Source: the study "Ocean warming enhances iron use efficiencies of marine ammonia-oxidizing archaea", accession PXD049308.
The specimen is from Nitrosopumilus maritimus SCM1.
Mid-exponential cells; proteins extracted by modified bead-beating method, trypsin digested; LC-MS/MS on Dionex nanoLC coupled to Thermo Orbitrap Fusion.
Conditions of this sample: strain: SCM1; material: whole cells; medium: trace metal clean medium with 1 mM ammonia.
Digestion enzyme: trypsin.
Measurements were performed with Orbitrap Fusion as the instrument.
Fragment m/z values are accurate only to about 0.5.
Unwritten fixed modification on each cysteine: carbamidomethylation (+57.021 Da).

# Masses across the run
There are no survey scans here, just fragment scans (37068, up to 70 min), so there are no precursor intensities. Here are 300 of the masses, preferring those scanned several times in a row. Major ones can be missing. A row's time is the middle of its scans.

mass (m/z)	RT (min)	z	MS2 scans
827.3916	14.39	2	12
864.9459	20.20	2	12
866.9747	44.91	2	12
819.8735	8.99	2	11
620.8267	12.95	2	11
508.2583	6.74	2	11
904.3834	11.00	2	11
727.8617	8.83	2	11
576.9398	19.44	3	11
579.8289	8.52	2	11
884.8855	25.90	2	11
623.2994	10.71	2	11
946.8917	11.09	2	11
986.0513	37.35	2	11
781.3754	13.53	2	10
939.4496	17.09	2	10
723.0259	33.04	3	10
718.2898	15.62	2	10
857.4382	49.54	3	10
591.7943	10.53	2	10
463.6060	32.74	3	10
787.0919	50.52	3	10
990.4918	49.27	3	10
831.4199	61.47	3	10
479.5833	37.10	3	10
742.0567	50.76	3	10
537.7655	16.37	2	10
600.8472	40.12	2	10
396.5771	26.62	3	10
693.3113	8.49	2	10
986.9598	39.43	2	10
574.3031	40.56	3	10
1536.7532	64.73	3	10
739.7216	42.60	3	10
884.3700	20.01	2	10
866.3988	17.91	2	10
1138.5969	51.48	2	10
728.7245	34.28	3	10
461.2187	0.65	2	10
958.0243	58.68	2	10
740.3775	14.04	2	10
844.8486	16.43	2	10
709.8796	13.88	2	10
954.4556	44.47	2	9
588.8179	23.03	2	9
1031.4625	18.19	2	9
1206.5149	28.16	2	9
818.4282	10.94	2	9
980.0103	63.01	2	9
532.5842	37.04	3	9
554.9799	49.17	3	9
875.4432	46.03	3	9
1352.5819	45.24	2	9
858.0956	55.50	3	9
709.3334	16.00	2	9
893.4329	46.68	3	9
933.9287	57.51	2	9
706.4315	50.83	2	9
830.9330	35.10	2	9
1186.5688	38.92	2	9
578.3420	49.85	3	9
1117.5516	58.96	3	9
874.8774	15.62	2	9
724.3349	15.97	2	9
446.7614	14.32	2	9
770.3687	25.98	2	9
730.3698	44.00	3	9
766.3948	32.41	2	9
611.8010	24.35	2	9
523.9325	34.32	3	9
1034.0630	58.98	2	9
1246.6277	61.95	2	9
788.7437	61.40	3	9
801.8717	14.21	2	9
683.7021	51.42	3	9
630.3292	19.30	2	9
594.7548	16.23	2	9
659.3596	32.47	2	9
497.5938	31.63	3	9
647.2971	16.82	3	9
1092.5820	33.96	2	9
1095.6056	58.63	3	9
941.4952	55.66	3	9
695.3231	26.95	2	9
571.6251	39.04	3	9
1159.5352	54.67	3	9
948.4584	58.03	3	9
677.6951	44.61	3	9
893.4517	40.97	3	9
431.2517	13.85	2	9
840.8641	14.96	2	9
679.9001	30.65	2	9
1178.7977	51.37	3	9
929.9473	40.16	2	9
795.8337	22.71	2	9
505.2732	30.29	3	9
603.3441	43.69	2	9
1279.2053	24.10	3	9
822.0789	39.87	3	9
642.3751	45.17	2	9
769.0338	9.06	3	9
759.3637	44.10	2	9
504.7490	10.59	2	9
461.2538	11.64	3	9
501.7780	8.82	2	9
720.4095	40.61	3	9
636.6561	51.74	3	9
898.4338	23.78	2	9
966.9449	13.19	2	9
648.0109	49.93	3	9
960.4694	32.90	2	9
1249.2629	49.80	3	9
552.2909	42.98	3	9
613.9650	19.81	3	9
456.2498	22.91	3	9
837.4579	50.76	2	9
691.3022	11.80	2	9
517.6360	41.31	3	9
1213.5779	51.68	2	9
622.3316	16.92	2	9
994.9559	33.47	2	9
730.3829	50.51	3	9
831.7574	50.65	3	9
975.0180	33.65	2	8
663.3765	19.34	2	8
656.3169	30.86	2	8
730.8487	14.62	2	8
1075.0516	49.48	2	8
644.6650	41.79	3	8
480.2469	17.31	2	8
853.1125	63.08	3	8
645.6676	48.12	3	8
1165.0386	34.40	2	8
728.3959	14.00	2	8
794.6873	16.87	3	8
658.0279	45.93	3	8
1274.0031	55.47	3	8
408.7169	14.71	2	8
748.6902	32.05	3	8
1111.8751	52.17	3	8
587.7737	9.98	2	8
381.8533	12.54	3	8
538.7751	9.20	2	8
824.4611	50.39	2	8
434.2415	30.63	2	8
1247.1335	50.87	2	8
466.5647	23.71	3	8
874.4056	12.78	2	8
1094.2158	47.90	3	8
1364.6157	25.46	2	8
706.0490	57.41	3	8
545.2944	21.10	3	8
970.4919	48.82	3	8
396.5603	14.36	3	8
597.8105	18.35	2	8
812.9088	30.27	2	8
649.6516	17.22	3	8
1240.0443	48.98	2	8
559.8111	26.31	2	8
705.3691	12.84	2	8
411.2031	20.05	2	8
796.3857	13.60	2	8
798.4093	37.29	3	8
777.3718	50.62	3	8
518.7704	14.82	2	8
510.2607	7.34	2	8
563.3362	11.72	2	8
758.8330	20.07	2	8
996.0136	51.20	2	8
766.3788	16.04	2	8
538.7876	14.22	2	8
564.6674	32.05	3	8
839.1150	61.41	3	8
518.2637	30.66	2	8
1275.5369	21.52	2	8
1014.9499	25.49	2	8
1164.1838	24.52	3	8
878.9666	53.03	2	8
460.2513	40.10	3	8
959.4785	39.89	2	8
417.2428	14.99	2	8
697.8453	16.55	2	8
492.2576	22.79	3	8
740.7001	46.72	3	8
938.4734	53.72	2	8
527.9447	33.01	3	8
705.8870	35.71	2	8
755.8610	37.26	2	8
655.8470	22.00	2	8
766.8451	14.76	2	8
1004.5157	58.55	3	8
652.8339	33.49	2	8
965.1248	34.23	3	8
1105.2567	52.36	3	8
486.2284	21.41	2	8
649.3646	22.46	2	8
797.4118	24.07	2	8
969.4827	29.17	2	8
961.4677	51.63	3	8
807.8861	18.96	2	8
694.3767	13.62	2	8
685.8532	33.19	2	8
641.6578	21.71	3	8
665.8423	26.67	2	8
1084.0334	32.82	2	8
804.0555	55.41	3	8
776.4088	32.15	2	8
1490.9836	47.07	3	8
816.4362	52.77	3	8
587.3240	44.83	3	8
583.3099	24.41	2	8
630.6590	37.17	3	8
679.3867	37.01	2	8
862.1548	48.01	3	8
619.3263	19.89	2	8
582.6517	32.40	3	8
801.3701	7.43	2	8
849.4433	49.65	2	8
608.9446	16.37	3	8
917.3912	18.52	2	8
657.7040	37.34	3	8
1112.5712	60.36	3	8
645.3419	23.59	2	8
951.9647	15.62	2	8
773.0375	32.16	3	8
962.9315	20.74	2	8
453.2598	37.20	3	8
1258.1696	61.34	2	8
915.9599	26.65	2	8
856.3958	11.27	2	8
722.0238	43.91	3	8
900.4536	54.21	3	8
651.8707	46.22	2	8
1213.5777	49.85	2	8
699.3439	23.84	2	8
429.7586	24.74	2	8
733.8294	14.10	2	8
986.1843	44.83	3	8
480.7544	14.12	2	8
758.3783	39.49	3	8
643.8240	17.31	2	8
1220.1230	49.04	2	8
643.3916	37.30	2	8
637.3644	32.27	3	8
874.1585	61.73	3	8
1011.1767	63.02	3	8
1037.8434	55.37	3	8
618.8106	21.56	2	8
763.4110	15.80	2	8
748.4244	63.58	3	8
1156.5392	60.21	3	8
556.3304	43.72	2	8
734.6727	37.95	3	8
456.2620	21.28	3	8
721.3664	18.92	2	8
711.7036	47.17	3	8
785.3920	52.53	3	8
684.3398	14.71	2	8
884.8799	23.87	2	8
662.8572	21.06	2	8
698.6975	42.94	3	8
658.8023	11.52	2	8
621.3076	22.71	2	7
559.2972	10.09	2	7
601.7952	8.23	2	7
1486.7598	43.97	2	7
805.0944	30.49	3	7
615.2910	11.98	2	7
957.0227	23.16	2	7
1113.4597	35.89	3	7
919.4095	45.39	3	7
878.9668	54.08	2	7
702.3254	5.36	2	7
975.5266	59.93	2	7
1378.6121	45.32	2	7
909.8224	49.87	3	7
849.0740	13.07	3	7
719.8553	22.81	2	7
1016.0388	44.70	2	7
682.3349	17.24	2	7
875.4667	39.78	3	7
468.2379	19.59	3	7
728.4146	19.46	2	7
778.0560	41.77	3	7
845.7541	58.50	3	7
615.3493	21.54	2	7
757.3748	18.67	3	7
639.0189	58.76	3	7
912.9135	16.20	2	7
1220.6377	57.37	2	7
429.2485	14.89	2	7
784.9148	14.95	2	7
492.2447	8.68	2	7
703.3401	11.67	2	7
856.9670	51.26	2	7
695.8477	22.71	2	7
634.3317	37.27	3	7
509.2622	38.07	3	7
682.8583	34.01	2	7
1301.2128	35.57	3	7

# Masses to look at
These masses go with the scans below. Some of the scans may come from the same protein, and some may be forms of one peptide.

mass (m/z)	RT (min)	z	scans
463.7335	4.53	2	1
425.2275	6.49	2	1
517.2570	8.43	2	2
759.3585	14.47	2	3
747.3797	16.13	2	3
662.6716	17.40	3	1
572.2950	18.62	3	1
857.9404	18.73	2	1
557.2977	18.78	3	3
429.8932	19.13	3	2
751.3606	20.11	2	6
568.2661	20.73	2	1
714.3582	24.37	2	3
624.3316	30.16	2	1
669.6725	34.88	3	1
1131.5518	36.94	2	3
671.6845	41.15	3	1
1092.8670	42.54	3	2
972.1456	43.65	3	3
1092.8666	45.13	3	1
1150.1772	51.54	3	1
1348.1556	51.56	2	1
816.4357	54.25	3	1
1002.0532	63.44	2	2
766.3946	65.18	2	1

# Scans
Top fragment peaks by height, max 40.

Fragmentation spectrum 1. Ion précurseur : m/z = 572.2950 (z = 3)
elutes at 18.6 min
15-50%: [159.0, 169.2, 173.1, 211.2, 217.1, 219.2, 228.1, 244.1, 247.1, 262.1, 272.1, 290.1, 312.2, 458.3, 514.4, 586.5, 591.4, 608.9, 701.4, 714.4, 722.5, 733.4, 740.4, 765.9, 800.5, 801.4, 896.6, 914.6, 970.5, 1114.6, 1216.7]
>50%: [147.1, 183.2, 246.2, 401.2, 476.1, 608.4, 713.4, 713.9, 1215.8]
Possible peptides:
#1 ECPITSINVDKPDVK, firm
From: Guanylate cyclase domain-containing protein (Nmar_1062, A9A4I0)
Marked peaks:
- 713.4: y13(2+)
- 246.2: y2
- 476.1: y13(3+)
- 608.4: y11(2+)
- 1215.8: y11
- 147.1: y1
- 290.1: b2
- 914.6: y8
- 458.3: y4
- 1216.7: y11 13C
- 262.1: a2
- 586.5: y5
- 800.5: y7
- 1114.6: y10
- 701.4: y6
- 272.1: b2-H2O
- 514.4: y9(2+)
- 228.1: y2-H2O

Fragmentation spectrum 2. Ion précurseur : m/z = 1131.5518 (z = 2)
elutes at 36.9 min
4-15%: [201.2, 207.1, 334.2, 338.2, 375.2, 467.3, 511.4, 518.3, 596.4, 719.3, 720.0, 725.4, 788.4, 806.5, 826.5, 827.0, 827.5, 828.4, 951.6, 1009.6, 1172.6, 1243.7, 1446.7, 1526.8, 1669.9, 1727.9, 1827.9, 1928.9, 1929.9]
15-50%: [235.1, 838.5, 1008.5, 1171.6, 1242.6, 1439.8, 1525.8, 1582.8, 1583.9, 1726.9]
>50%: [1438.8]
Possible peptides:
#1 AYVTTGSGSPVAYGLLEEEYR, firm
From: Proteasome subunit beta 2 (psmB2, A9A2U7)
Marked peaks:
- 1438.8: y12
- 1439.8: y12 13C
- 1008.5: y8
- 1242.6: y10
- 1171.6: y9
- 1582.8: y14
- 1726.9: y16
- 235.1: b2
- 1525.8: y13
- 838.5: y6
- 1583.9: y14 13C
- 725.4: y5
- 1243.7: y10 13C
- 1669.9: y15
- 1727.9: y16 13C
- 334.2: b3
- 1172.6: y9 13C
- 826.5: y15-H2O(2+)
- 1009.6: y8 13C
- 1827.9: y17
- 207.1: a2
- 338.2: y2
- 596.4: y4
- 806.5: b9-H2O
- 518.3: b5-H2O
- 719.3: b8-H2O
- 1526.8: y13 13C
- 1928.9: y18
- 467.3: y3
- 951.6: y7
- 720.0: y12(2+)
- 1929.9: y18 13C

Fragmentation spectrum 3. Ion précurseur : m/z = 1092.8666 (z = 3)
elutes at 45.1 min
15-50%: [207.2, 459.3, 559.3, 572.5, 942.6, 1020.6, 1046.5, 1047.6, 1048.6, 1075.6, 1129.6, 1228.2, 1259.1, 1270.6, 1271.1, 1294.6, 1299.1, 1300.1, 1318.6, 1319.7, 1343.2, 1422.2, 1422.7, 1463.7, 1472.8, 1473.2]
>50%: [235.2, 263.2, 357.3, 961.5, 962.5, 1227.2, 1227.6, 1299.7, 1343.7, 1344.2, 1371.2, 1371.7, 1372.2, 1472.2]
Possible peptides:
#1 AYVTTGSGSPVAYGLLEEEYREDLTVEEAK, tentative
From: Proteasome subunit beta 2 (psmB2, A9A2U7), if the peptide is right
Marked peaks:
- 1227.6: y21(2+)
- 1371.2: y25(2+)
- 235.2: b2
- 1472.2: y27(2+)
- 1270.6: y22(2+)
- 207.2: a2
- 1294.6: b14-NH3
- 1020.6: b11
- 1299.1: y23(2+)

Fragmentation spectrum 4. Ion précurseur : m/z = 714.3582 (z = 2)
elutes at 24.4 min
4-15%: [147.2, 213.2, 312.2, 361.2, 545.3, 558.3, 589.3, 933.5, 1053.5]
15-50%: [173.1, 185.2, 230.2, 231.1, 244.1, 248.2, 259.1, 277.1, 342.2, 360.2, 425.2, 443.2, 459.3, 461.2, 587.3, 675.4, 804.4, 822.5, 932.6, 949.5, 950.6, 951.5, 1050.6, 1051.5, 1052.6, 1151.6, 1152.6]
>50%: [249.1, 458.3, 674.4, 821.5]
Possible peptides:
#1 EFTTQFSEPITK, firm
From: Guanylate cyclase domain-containing protein (Nmar_1062, A9A4I0)
Marked peaks:
- 458.3: y4
- 821.5: y7
- 674.4: y6
- 249.1: a2
- 1050.6: y9
- 949.5: y8
- 822.5: y7 13C
- 1151.6: y10
- 248.2: y2
- 360.2: b3-H2O
- 932.6: y8-NH3
- 461.2: b4-H2O
- 231.1: y2-NH3
- 277.1: b2
- 1152.6: y10 13C
- 1051.5: y9 13C
- 259.1: b2-H2O
- 459.3: y4 13C
- 587.3: y5
- 804.4: y7-NH3
- 950.6: y8 13C
- 675.4: y6 13C
- 230.2: y2-H2O
- 147.2: y1
- 933.5: y8-NH3 13C
- 589.3: b5-H2O

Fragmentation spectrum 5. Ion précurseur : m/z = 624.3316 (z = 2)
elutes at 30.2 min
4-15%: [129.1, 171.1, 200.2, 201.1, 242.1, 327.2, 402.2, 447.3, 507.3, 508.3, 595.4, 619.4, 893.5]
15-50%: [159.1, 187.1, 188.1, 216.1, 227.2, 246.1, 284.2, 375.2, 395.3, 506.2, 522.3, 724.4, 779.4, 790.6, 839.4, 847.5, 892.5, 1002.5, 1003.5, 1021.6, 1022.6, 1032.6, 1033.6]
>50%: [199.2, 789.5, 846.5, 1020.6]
Possible peptides:
#1 NTWGPGIIYAR, firm
From: Guanylate cyclase domain-containing protein (Nmar_1062, A9A4I0)
Marked peaks:
- 846.5: y8
- 789.5: y7
- 847.5: y8 13C
- 159.1: W immonium
- 1032.6: y9
- 790.6: y7 13C
- 1002.5: b9
- 1003.5: b9 13C
- 216.1: b2
- 246.1: y2
- 839.4: b8
- 395.3: y7(2+)
- 522.3: y4
- 402.2: b3

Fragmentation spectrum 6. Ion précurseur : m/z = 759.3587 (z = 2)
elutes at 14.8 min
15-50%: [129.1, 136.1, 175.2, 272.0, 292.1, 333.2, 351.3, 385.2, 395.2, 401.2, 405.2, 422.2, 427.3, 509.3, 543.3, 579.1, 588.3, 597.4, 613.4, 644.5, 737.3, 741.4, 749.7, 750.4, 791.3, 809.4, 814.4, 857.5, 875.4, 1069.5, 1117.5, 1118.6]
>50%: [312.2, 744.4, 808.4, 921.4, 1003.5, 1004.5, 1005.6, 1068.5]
Possible peptides:
#1 ASAGYFIANNNTM(ox)K, firm
From: Proteasome subunit beta 2 (psmB2, A9A2U7)
Marked peaks:
- 808.4: y7
- 921.4: y8
- 1068.5: y9
- 395.2: y3
- 422.2: a5
- 750.4: p-H2O(2+)
- 1069.5: y9 13C
- 136.1: Y immonium
- 737.3: y6
- 809.4: y7 13C
- 509.3: y4
- 129.1: y1-H2O
- 791.3: y7-NH3
- 597.4: b6

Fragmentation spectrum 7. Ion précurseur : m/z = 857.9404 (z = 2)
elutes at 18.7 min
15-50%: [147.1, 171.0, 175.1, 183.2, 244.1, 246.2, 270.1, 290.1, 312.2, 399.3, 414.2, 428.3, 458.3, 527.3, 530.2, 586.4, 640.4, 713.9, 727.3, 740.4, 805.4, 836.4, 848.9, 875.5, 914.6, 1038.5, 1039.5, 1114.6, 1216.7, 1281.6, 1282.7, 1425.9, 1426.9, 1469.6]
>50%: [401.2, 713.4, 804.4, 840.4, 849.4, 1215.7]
Same neutral mass as scan 1, at another charge and at about the same time. Shared peaks include that scan's y1, y2, y4, y5, y8, y10, y11 and y13(2+).
Possible peptides:
#1 ECPITSINVDKPDVK, firm
From: Guanylate cyclase domain-containing protein (Nmar_1062, A9A4I0)
Marked peaks:
- 713.4: y13(2+)
- 849.4: p-H2O(2+)
- 1215.7: y11
- 1425.9: y13
- 1114.6: y10
- 586.4: y5
- 1216.7: y11 13C
- 458.3: y4
- 147.1: y1
- 290.1: b2
- 1426.9: y13 13C
- 914.6: y8
- 246.2: y2
- 1469.6: b13

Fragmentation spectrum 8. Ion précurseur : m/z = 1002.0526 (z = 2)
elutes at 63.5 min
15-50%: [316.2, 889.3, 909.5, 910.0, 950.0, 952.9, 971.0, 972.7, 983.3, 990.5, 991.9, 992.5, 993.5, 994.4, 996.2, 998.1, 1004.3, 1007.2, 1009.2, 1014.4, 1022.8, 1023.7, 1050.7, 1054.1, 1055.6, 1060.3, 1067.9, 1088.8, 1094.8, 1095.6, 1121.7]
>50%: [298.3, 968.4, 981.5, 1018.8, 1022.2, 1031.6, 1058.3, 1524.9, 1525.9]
Possible peptides:
#1 TTLYPSIDLVLSVIDPEK, tentative
From: Guanylate cyclase domain-containing protein (Nmar_1062, A9A4I0), if the peptide is right
Marked peaks:
- 1524.9: y14
- 1525.9: y14 13C
- 298.3: b3-H2O
- 1095.6: y10-NH3
- 1094.8: y10-H2O
- 316.2: b3
- 1004.3: b9

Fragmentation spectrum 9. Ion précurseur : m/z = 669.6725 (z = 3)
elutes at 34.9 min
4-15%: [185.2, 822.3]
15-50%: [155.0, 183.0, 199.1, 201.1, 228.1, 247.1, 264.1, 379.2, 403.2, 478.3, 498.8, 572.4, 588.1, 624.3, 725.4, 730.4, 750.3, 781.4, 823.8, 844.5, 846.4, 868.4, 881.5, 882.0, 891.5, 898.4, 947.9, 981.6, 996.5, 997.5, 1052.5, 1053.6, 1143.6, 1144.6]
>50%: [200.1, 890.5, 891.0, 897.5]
Possible peptides:
#1 NIGTGDGINIAIMDKDGFR, good
From: Proteasome subunit beta 2 (psmB2, A9A2U7)
Marked peaks:
- 200.1: a2
- 890.5: y17(2+)
- 1052.5: y9
- 228.1: b2
- 379.2: y3
- 868.4: y7
- 881.5: y17-H2O(2+)
- 1053.6: y9 13C
- 478.3: b10(2+)
- 981.6: y8
- 725.4: y13(2+)

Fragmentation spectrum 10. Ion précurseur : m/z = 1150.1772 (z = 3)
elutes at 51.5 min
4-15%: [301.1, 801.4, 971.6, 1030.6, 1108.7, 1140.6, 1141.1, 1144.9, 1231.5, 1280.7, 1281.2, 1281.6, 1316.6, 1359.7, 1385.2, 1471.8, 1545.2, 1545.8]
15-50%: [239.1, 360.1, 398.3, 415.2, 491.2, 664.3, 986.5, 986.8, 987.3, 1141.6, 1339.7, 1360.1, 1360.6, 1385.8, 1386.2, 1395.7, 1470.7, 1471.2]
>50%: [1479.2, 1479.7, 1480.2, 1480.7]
Possible peptides: none found

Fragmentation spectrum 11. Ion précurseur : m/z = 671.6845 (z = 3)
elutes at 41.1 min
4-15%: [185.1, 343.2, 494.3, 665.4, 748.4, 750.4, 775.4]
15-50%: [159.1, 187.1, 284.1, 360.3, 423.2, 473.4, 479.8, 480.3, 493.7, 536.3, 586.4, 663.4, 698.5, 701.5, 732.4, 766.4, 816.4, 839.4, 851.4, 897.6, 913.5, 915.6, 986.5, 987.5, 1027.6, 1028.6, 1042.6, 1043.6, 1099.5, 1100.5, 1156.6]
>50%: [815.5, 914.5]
Possible peptides:
#1 IGLHSGNCFLVNDLLGQR, firm
From: Guanylate cyclase domain-containing protein (Nmar_1062, A9A4I0)
Marked peaks:
- 815.5: y7
- 914.5: y8
- 986.5: b9
- 816.4: y7 13C
- 1099.5: b10
- 360.3: y3
- 915.6: y8 13C
- 586.4: y5
- 473.4: y4
- 987.5: b9 13C
- 1027.6: y9
- 839.4: b8
- 480.3: a5
- 701.5: y6
- 493.7: b9(2+)
- 1028.6: y9 13C
- 1100.5: b10 13C
- 897.6: y8-NH3
- 343.2: y3-NH3

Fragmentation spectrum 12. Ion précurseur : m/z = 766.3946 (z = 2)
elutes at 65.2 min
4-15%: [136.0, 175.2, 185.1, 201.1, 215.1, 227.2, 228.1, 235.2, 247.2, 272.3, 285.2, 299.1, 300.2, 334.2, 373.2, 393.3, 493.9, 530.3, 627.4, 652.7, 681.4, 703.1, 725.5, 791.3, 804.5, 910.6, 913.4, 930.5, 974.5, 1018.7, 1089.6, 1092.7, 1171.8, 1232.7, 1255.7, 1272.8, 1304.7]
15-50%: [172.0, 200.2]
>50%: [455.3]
Possible peptides:
#1 NIGTGDGINIAIMDK, good
From: Proteasome subunit beta 2 (psmB2, A9A2U7)
Marked peaks:
- 200.2: a2
- 228.1: b2
- 1089.6: y10
- 1304.7: y13
- 530.3: a6
- 285.2: b3
- 393.3: y3
- 974.5: y9
- 804.5: y7

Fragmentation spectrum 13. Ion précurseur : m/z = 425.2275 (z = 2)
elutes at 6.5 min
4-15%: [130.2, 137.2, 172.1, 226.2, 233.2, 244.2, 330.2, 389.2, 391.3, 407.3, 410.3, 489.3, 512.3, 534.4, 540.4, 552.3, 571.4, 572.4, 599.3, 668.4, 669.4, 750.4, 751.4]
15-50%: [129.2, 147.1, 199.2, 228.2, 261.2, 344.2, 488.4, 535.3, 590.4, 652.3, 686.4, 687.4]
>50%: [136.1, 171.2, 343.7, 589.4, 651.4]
Possible peptides:
#1 YPTGNGIK, firm
From: Guanylate cyclase domain-containing protein (Nmar_1062, A9A4I0)
Marked peaks:
- 589.4: y6
- 343.7: y7(2+)
- 686.4: y7
- 147.1: y1
- 129.2: y1-H2O
- 261.2: b2
- 344.2: b3-H2O
- 488.4: y5
- 590.4: b6
- 687.4: y7 13C
- 233.2: a2
- 489.3: y5 13C
- 571.4: y6-H2O
- 391.3: a4
- 668.4: y7-H2O

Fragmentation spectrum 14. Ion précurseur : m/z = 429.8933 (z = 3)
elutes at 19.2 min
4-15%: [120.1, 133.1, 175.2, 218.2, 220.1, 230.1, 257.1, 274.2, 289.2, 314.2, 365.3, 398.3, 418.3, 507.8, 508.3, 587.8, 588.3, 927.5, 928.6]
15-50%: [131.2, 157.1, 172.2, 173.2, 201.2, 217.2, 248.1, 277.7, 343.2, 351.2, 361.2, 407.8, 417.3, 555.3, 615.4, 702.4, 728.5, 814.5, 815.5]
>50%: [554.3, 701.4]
Possible peptides:
#1 LCSLIFHQNR, firm
From: Proteasome subunit beta 2 (psmB2, A9A2U7)
Marked peaks:
- 701.4: y5
- 554.3: y4
- 814.5: y6
- 702.4: y5 13C
- 417.3: y3
- 343.2: b3-H2O
- 361.2: b3
- 815.5: y6 13C
- 157.1: y1-H2O
- 277.7: y4(2+)
- 555.3: y4 13C
- 351.2: y5(2+)
- 407.8: y6(2+)
- 120.1: F immonium
- 175.2: y1
- 927.5: y7
- 507.8: y8(2+)
- 289.2: y2
- 587.8: y9(2+)
- 274.2: b2
- 928.6: y7 13C
- 418.3: y3 13C

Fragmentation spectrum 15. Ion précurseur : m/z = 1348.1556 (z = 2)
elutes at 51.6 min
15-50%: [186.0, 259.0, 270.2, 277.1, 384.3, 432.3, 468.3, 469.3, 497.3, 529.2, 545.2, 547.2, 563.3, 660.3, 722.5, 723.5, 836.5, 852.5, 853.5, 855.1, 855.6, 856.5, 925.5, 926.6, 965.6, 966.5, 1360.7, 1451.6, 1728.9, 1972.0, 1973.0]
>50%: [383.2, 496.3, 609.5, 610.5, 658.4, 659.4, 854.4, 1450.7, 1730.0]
Possible peptides:
#1 IINLSSNQFDIPELENSMGDMISK, tentative
From: tRNA (guanine(10)-N(2))-dimethyltransferase (Nmar_1775, A9A3X1), if the peptide is right
Marked peaks:
- 1450.7: y13
- 1451.6: y13 13C
- 852.5: b8-H2O
- 965.6: y9-NH3

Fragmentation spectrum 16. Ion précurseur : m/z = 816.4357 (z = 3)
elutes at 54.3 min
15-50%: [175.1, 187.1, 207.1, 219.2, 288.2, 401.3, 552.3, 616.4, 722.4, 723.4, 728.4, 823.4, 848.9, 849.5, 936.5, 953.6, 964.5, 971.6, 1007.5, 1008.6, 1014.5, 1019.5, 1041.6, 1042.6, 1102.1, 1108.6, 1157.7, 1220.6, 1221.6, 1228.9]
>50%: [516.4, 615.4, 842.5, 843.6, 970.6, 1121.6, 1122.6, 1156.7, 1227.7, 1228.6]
Possible peptides:
#1 IDDHAGLTLAGGVADAQNIVDILR, firm
From: Proteasome subunit beta 2 (psmB2, A9A2U7)
Marked peaks:
- 615.4: y5
- 842.5: y7
- 1227.7: y11
- 1121.6: b12
- 1156.7: y10
- 970.6: y8
- 516.4: y4
- 1228.6: y11 13C
- 1122.6: b12 13C
- 843.6: y7 13C
- 1157.7: y10 13C
- 401.3: y3
- 1041.6: y9
- 971.6: y8 13C
- 1007.5: b10
- 616.4: y5 13C
- 823.4: b8
- 728.4: y6
- 552.3: b5
- 1220.6: b13
- 722.4: b7
- 1042.6: y9 13C
- 175.1: y1
- 288.2: y2
- 953.6: y8-NH3
- 936.5: b9
- 1221.6: b13 13C

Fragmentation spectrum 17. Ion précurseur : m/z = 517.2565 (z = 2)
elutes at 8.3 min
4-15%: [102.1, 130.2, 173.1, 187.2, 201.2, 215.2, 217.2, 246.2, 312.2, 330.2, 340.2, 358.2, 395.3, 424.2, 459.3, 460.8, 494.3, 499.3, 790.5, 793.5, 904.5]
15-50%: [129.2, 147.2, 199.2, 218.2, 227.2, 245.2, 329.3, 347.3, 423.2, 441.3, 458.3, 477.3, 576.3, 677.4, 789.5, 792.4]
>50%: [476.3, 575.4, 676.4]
Possible peptides:
#1 EDLTVEEAK, firm
From: Proteasome subunit beta 2 (psmB2, A9A2U7)
Marked peaks:
- 676.4: y6
- 575.4: y5
- 476.3: y4
- 129.2: y1-H2O
- 677.4: y6 13C
- 245.2: b2
- 441.3: b4-H2O
- 218.2: y2
- 789.5: y7
- 576.3: y5 13C
- 227.2: b2-H2O
- 458.3: y4-H2O
- 347.3: y3
- 477.3: y4 13C
- 329.3: y3-H2O
- 147.2: y1
- 201.2: y2-NH3
- 790.5: y7 13C
- 340.2: b3-H2O
- 217.2: a2
- 395.3: y7(2+)
- 358.2: b3
- 102.1: a1
- 904.5: y8

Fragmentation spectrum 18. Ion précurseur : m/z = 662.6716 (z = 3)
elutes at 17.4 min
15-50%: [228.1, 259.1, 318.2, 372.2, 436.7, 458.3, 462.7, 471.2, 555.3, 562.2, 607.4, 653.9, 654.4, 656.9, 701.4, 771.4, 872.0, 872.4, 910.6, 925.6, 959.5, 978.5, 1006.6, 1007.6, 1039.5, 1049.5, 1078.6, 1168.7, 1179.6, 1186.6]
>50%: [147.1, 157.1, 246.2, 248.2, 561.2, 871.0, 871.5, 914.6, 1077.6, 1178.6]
Compared with scan 7, the neutral mass is about 271.13 Da heavier. The peaks in common include scan 7's y1, y2, y4 and y8. Shifted by that mass: scan 7's b2 to 561.2 (b4 here).
Possible peptides:
#1 DRECPITSINVDKPDVK, firm
From: Guanylate cyclase domain-containing protein (Nmar_1062, A9A4I0)
Marked peaks:
- 246.2: y2
- 914.6: y8
- 147.1: y1
- 871.0: b15(2+)
- 561.2: b4
- 771.4: b6
- 372.2: y10(3+)
- 458.3: y4
- 701.4: y6
- 959.5: b8
- 471.2: b8-H2O(2+)
- 1186.6: b10
- 656.9: p-H2O(3+)
- 436.7: b7(2+)

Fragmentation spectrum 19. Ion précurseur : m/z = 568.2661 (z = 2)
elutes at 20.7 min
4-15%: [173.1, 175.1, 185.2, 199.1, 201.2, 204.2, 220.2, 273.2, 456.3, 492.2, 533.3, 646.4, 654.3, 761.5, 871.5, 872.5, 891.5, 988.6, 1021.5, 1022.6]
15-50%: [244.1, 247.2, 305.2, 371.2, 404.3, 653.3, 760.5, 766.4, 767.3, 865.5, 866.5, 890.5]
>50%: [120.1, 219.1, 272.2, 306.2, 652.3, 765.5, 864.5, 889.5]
Possible peptides:
#1 DGVVLCADMR, firm
From: Proteasome subunit beta 2 (psmB2, A9A2U7)
Marked peaks:
- 765.5: y6
- 864.5: y7
- 272.2: b3
- 652.3: y5
- 306.2: y2
- 766.4: y6 13C
- 865.5: y7 13C
- 653.3: y5 13C
- 371.2: b4
- 244.1: a3
- 173.1: b2
- 492.2: y4
- 175.1: y1
- 456.3: a5

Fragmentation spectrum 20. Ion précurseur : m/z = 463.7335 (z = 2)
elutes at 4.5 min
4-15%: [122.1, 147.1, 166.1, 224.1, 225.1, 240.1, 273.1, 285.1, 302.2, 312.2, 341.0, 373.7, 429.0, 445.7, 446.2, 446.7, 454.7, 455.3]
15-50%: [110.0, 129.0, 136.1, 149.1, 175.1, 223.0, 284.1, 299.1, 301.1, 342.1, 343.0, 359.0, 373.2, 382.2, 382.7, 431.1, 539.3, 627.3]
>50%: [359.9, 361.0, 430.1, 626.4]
Possible peptides:
#1 YHSNLHR, firm
From: Proteasome subunit beta 2 (psmB2, A9A2U7)
Marked peaks:
- 626.4: y5
- 382.2: y6(2+)
- 301.1: b2
- 110.0: H immonium
- 175.1: y1
- 627.3: y5 13C
- 539.3: y4
- 454.7: p-H2O(2+)
- 273.1: a2
- 312.2: y2

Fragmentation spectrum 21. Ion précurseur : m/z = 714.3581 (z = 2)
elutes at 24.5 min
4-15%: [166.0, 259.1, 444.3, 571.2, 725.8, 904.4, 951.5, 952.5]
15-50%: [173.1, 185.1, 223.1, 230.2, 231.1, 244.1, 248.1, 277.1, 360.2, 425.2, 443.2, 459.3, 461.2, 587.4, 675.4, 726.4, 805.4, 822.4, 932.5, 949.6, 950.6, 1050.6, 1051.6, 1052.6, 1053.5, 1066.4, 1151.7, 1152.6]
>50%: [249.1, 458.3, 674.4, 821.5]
The same precursor as scan 4 and at about the same time. The peaks in common include scan 4's y2, y4, y5, y6, y7, y8, y9 and y10.
Possible peptides:
#1 EFTTQFSEPITK, firm
From: Guanylate cyclase domain-containing protein (Nmar_1062, A9A4I0)
Marked peaks:
- 821.5: y7
- 458.3: y4
- 249.1: a2
- 674.4: y6
- 822.4: y7 13C
- 1050.6: y9
- 949.6: y8
- 1151.7: y10
- 932.5: y8-NH3
- 1152.6: y10 13C
- 248.1: y2
- 277.1: b2
- 360.2: b3-H2O
- 231.1: y2-NH3
- 950.6: y8 13C
- 675.4: y6 13C
- 726.4: a6
- 459.3: y4 13C
- 1051.6: y9 13C
- 461.2: b4-H2O
- 230.2: y2-H2O
- 587.4: y5
- 952.5: b8-H2O
- 259.1: b2-H2O

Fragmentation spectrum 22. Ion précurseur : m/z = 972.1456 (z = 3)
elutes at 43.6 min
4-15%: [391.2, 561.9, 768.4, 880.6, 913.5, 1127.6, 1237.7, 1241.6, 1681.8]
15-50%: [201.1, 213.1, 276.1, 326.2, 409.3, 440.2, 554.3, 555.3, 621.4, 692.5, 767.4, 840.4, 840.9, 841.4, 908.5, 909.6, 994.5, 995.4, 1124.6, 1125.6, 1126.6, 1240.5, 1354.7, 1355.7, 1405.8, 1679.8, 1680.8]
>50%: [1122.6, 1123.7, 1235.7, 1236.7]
Possible peptides:
#1 TVLHGIATDVDIPDINDMNINVYDEK, firm
From: Guanylate cyclase domain-containing protein (Nmar_1062, A9A4I0)
Marked peaks:
- 1122.6: b11
- 1235.7: b12
- 1236.7: b12 13C
- 1123.7: b11 13C
- 840.4: y14(2+)
- 767.4: y6
- 554.3: y4
- 692.5: b7
- 1679.8: y14
- 1680.8: y14 13C
- 276.1: y2
- 908.5: b9
- 1354.7: y11
- 1125.6: y9
- 621.4: b6
- 994.5: y8
- 1240.5: y10
- 201.1: b2
- 1241.6: y10 13C
- 561.9: b11(2+)
- 880.6: y7 or a9
- 391.2: y3
- 768.4: y6 13C

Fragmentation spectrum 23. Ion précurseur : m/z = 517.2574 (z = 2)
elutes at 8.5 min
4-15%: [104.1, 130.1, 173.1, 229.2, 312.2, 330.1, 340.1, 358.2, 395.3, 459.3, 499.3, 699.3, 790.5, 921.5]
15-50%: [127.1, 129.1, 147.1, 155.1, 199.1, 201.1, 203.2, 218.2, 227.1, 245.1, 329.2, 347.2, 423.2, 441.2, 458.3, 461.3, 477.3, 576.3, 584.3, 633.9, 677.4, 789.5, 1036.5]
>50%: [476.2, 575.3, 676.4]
Same precursor as scan 17 and at about the same time. Shared peaks include scan 17's y1, y2, y3, y4, y5, y6, y7 and y7(2+).
Possible peptides:
#1 EDLTVEEAK, firm
From: Proteasome subunit beta 2 (psmB2, A9A2U7)
Marked peaks:
- 676.4: y6
- 575.3: y5
- 476.2: y4
- 441.2: b4-H2O
- 245.1: b2
- 218.2: y2
- 677.4: y6 13C
- 129.1: y1-H2O
- 789.5: y7
- 347.2: y3
- 227.1: b2-H2O
- 576.3: y5 13C
- 201.1: y2-NH3
- 147.1: y1
- 329.2: y3-H2O
- 477.3: y4 13C
- 458.3: y4-H2O
- 790.5: y7 13C
- 340.1: b3-H2O
- 395.3: y7(2+)
- 358.2: b3

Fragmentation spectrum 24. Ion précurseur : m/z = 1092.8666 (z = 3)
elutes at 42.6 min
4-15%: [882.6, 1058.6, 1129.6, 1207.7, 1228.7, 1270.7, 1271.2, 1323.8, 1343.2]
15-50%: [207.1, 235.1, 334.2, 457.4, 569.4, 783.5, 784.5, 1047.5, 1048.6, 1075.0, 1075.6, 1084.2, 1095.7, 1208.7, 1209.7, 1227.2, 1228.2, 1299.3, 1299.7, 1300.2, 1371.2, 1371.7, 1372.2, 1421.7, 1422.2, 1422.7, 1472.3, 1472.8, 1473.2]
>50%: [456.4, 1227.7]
Against scan 2, the neutral mass is about 1014.49 Da heavier. Recurring here: scan 2's b2 and b3. Shifted by that mass, divided by the ion's charge: scan 2's y12(2+) to 1227.2 (y21(2+) here).
Possible peptides:
#1 AYVTTGSGSPVAYGLLEEEYREDLTVEEAK, tentative
From: Proteasome subunit beta 2 (psmB2, A9A2U7), if the peptide is right
Marked peaks:
- 1371.2: y25(2+)
- 235.1: b2
- 1227.2: y21(2+)
- 1421.7: y26(2+)
- 1299.3: y23(2+)
- 1472.3: y27(2+)
- 207.1: a2
- 334.2: b3
- 1270.7: y22(2+)

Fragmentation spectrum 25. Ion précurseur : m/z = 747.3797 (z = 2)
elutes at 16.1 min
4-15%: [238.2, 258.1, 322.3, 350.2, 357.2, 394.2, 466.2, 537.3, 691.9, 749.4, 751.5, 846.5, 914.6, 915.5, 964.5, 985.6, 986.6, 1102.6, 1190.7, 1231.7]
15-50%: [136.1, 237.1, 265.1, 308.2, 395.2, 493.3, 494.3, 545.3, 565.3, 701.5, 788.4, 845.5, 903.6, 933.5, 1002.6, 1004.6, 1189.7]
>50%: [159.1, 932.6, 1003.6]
Possible peptides:
#1 TYEVVNTSNEPIK, good
From: Guanylate cyclase domain-containing protein (Nmar_1062, A9A4I0)
Marked peaks:
- 136.1: Y immonium
- 237.1: a2
- 788.4: y7
- 265.1: b2
- 493.3: b4
- 394.2: b3
- 357.2: y3

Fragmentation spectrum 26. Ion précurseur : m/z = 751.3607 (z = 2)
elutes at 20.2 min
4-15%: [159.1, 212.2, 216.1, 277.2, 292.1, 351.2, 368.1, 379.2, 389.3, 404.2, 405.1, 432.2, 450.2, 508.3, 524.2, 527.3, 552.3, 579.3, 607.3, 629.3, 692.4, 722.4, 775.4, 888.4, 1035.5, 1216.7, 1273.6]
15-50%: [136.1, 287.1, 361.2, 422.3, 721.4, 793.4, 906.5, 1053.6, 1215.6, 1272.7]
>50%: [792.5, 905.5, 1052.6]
Against scan 6, the neutral mass is about 16.00 Da lighter. Moved by the same mass: that scan's y3 to 379.2, y6 to 721.4, y7 to 792.5, y8 to 905.5, y9 to 1052.6.
Possible peptides:
#1 ASAGYFIANNNTMK, firm
From: Proteasome subunit beta 2 (psmB2, A9A2U7)
Marked peaks:
- 1052.6: y9
- 792.5: y7
- 905.5: y8
- 1053.6: y9 13C
- 721.4: y6
- 906.5: y8 13C
- 793.4: y7 13C
- 136.1: Y immonium
- 422.3: a5
- 287.1: b4
- 1272.7: y11
- 361.2: y3-H2O
- 1215.6: y10
- 1273.6: y11 13C
- 579.3: b6-H2O
- 379.2: y3
- 775.4: y7-NH3
- 450.2: b5
- 1216.7: y10 13C
- 1035.5: y9-NH3
- 722.4: y6 13C
- 212.2: b3-H2O
- 888.4: y8-NH3
- 159.1: b2
- 607.3: y5
- 692.4: b7-H2O
- 432.2: b5-H2O

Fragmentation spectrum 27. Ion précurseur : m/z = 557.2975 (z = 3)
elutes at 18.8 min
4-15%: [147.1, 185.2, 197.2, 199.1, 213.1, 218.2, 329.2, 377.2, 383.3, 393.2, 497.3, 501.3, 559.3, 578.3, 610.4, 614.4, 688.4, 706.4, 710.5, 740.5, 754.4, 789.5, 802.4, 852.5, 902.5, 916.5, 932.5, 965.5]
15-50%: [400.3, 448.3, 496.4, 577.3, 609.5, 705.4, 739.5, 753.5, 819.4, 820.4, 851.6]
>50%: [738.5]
Possible peptides:
#1 RPELLEINQETEAK, firm
From: Guanylate cyclase domain-containing protein (Nmar_1062, A9A4I0)
Marked peaks:
- 738.5: b6
- 739.5: b6 13C
- 496.4: b4
- 819.4: y7
- 609.5: b5
- 820.4: y7 13C
- 753.5: b13-H2O(2+)
- 705.4: y6
- 448.3: y4
- 577.3: y5
- 851.6: b7
- 218.2: y2
- 802.4: y7-NH3
- 383.3: b3
- 688.4: y6-NH3
- 610.4: b5 13C
- 497.3: b4 13C
- 710.5: a6
- 706.4: y6 13C
- 932.5: y8
- 578.3: y5 13C
- 329.2: y3-H2O
- 147.1: y1
- 559.3: y5-H2O
- 965.5: b8

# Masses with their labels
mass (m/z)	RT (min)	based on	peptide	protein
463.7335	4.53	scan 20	YHSNLHR	psmB2
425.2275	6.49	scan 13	YPTGNGIK	Guanylate cyclase domain-containing protein (A9A4I0)
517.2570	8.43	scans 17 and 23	EDLTVEEAK	psmB2
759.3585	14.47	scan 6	ASAGYFIANNNTM(ox)K	psmB2
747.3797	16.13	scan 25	TYEVVNTSNEPIK	Guanylate cyclase domain-containing protein (A9A4I0)
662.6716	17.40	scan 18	DRECPITSINVDKPDVK	Guanylate cyclase domain-containing protein (A9A4I0)
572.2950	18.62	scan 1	ECPITSINVDKPDVK	Guanylate cyclase domain-containing protein (A9A4I0)
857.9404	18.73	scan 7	ECPITSINVDKPDVK	Guanylate cyclase domain-containing protein (A9A4I0)
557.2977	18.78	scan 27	RPELLEINQETEAK	Guanylate cyclase domain-containing protein (A9A4I0)
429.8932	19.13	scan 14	LCSLIFHQNR	psmB2
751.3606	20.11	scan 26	ASAGYFIANNNTMK	psmB2
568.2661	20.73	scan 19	DGVVLCADMR	psmB2
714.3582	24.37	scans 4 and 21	EFTTQFSEPITK	Guanylate cyclase domain-containing protein (A9A4I0)
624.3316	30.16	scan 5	NTWGPGIIYAR	Guanylate cyclase domain-containing protein (A9A4I0)
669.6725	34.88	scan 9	NIGTGDGINIAIMDKDGFR	psmB2
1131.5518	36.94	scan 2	AYVTTGSGSPVAYGLLEEEYR	psmB2
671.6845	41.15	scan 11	IGLHSGNCFLVNDLLGQR	Guanylate cyclase domain-containing protein (A9A4I0)
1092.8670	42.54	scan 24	AYVTTGSGSPVAYGLLEEEYREDLTVEEAK (uncertain)	psmB2, if the peptide is right
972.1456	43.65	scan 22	TVLHGIATDVDIPDINDMNINVYDEK	Guanylate cyclase domain-containing protein (A9A4I0)
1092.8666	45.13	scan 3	AYVTTGSGSPVAYGLLEEEYREDLTVEEAK (uncertain)	psmB2, if the peptide is right
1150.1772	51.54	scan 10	unknown	-
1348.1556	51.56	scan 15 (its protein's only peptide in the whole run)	IINLSSNQFDIPELENSMGDMISK (uncertain)	tRNA (guanine(10)-N(2))-dimethyltransferase (A9A3X1), if the peptide is right (rests on one peptide)
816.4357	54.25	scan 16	IDDHAGLTLAGGVADAQNIVDILR	psmB2
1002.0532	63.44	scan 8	TTLYPSIDLVLSVIDPEK (uncertain)	Guanylate cyclase domain-containing protein (A9A4I0), if the peptide is right
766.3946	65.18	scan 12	NIGTGDGINIAIMDK	psmB2

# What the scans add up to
- Scans 1, 4, 5, 7, 11, 13, 18, 21, 22, 25 and 27: 9 peptides of Guanylate cyclase domain-containing protein (Nmar_1062, A9A4I0). These scans cover residues 112-140, 247-314 and 351-372 of its 407 residues. Scan 8 may belong here too.
- Scans 2, 6, 9, 12, 14, 16, 17, 19, 20, 23 and 26: 9 peptides of Proteasome subunit beta 2 (psmB2, A9A2U7). These scans cover residues 22-45, 49-79, 94-103, 136-165 and 179-197 of its 210 residues. Scans 3 and 24 may belong here too.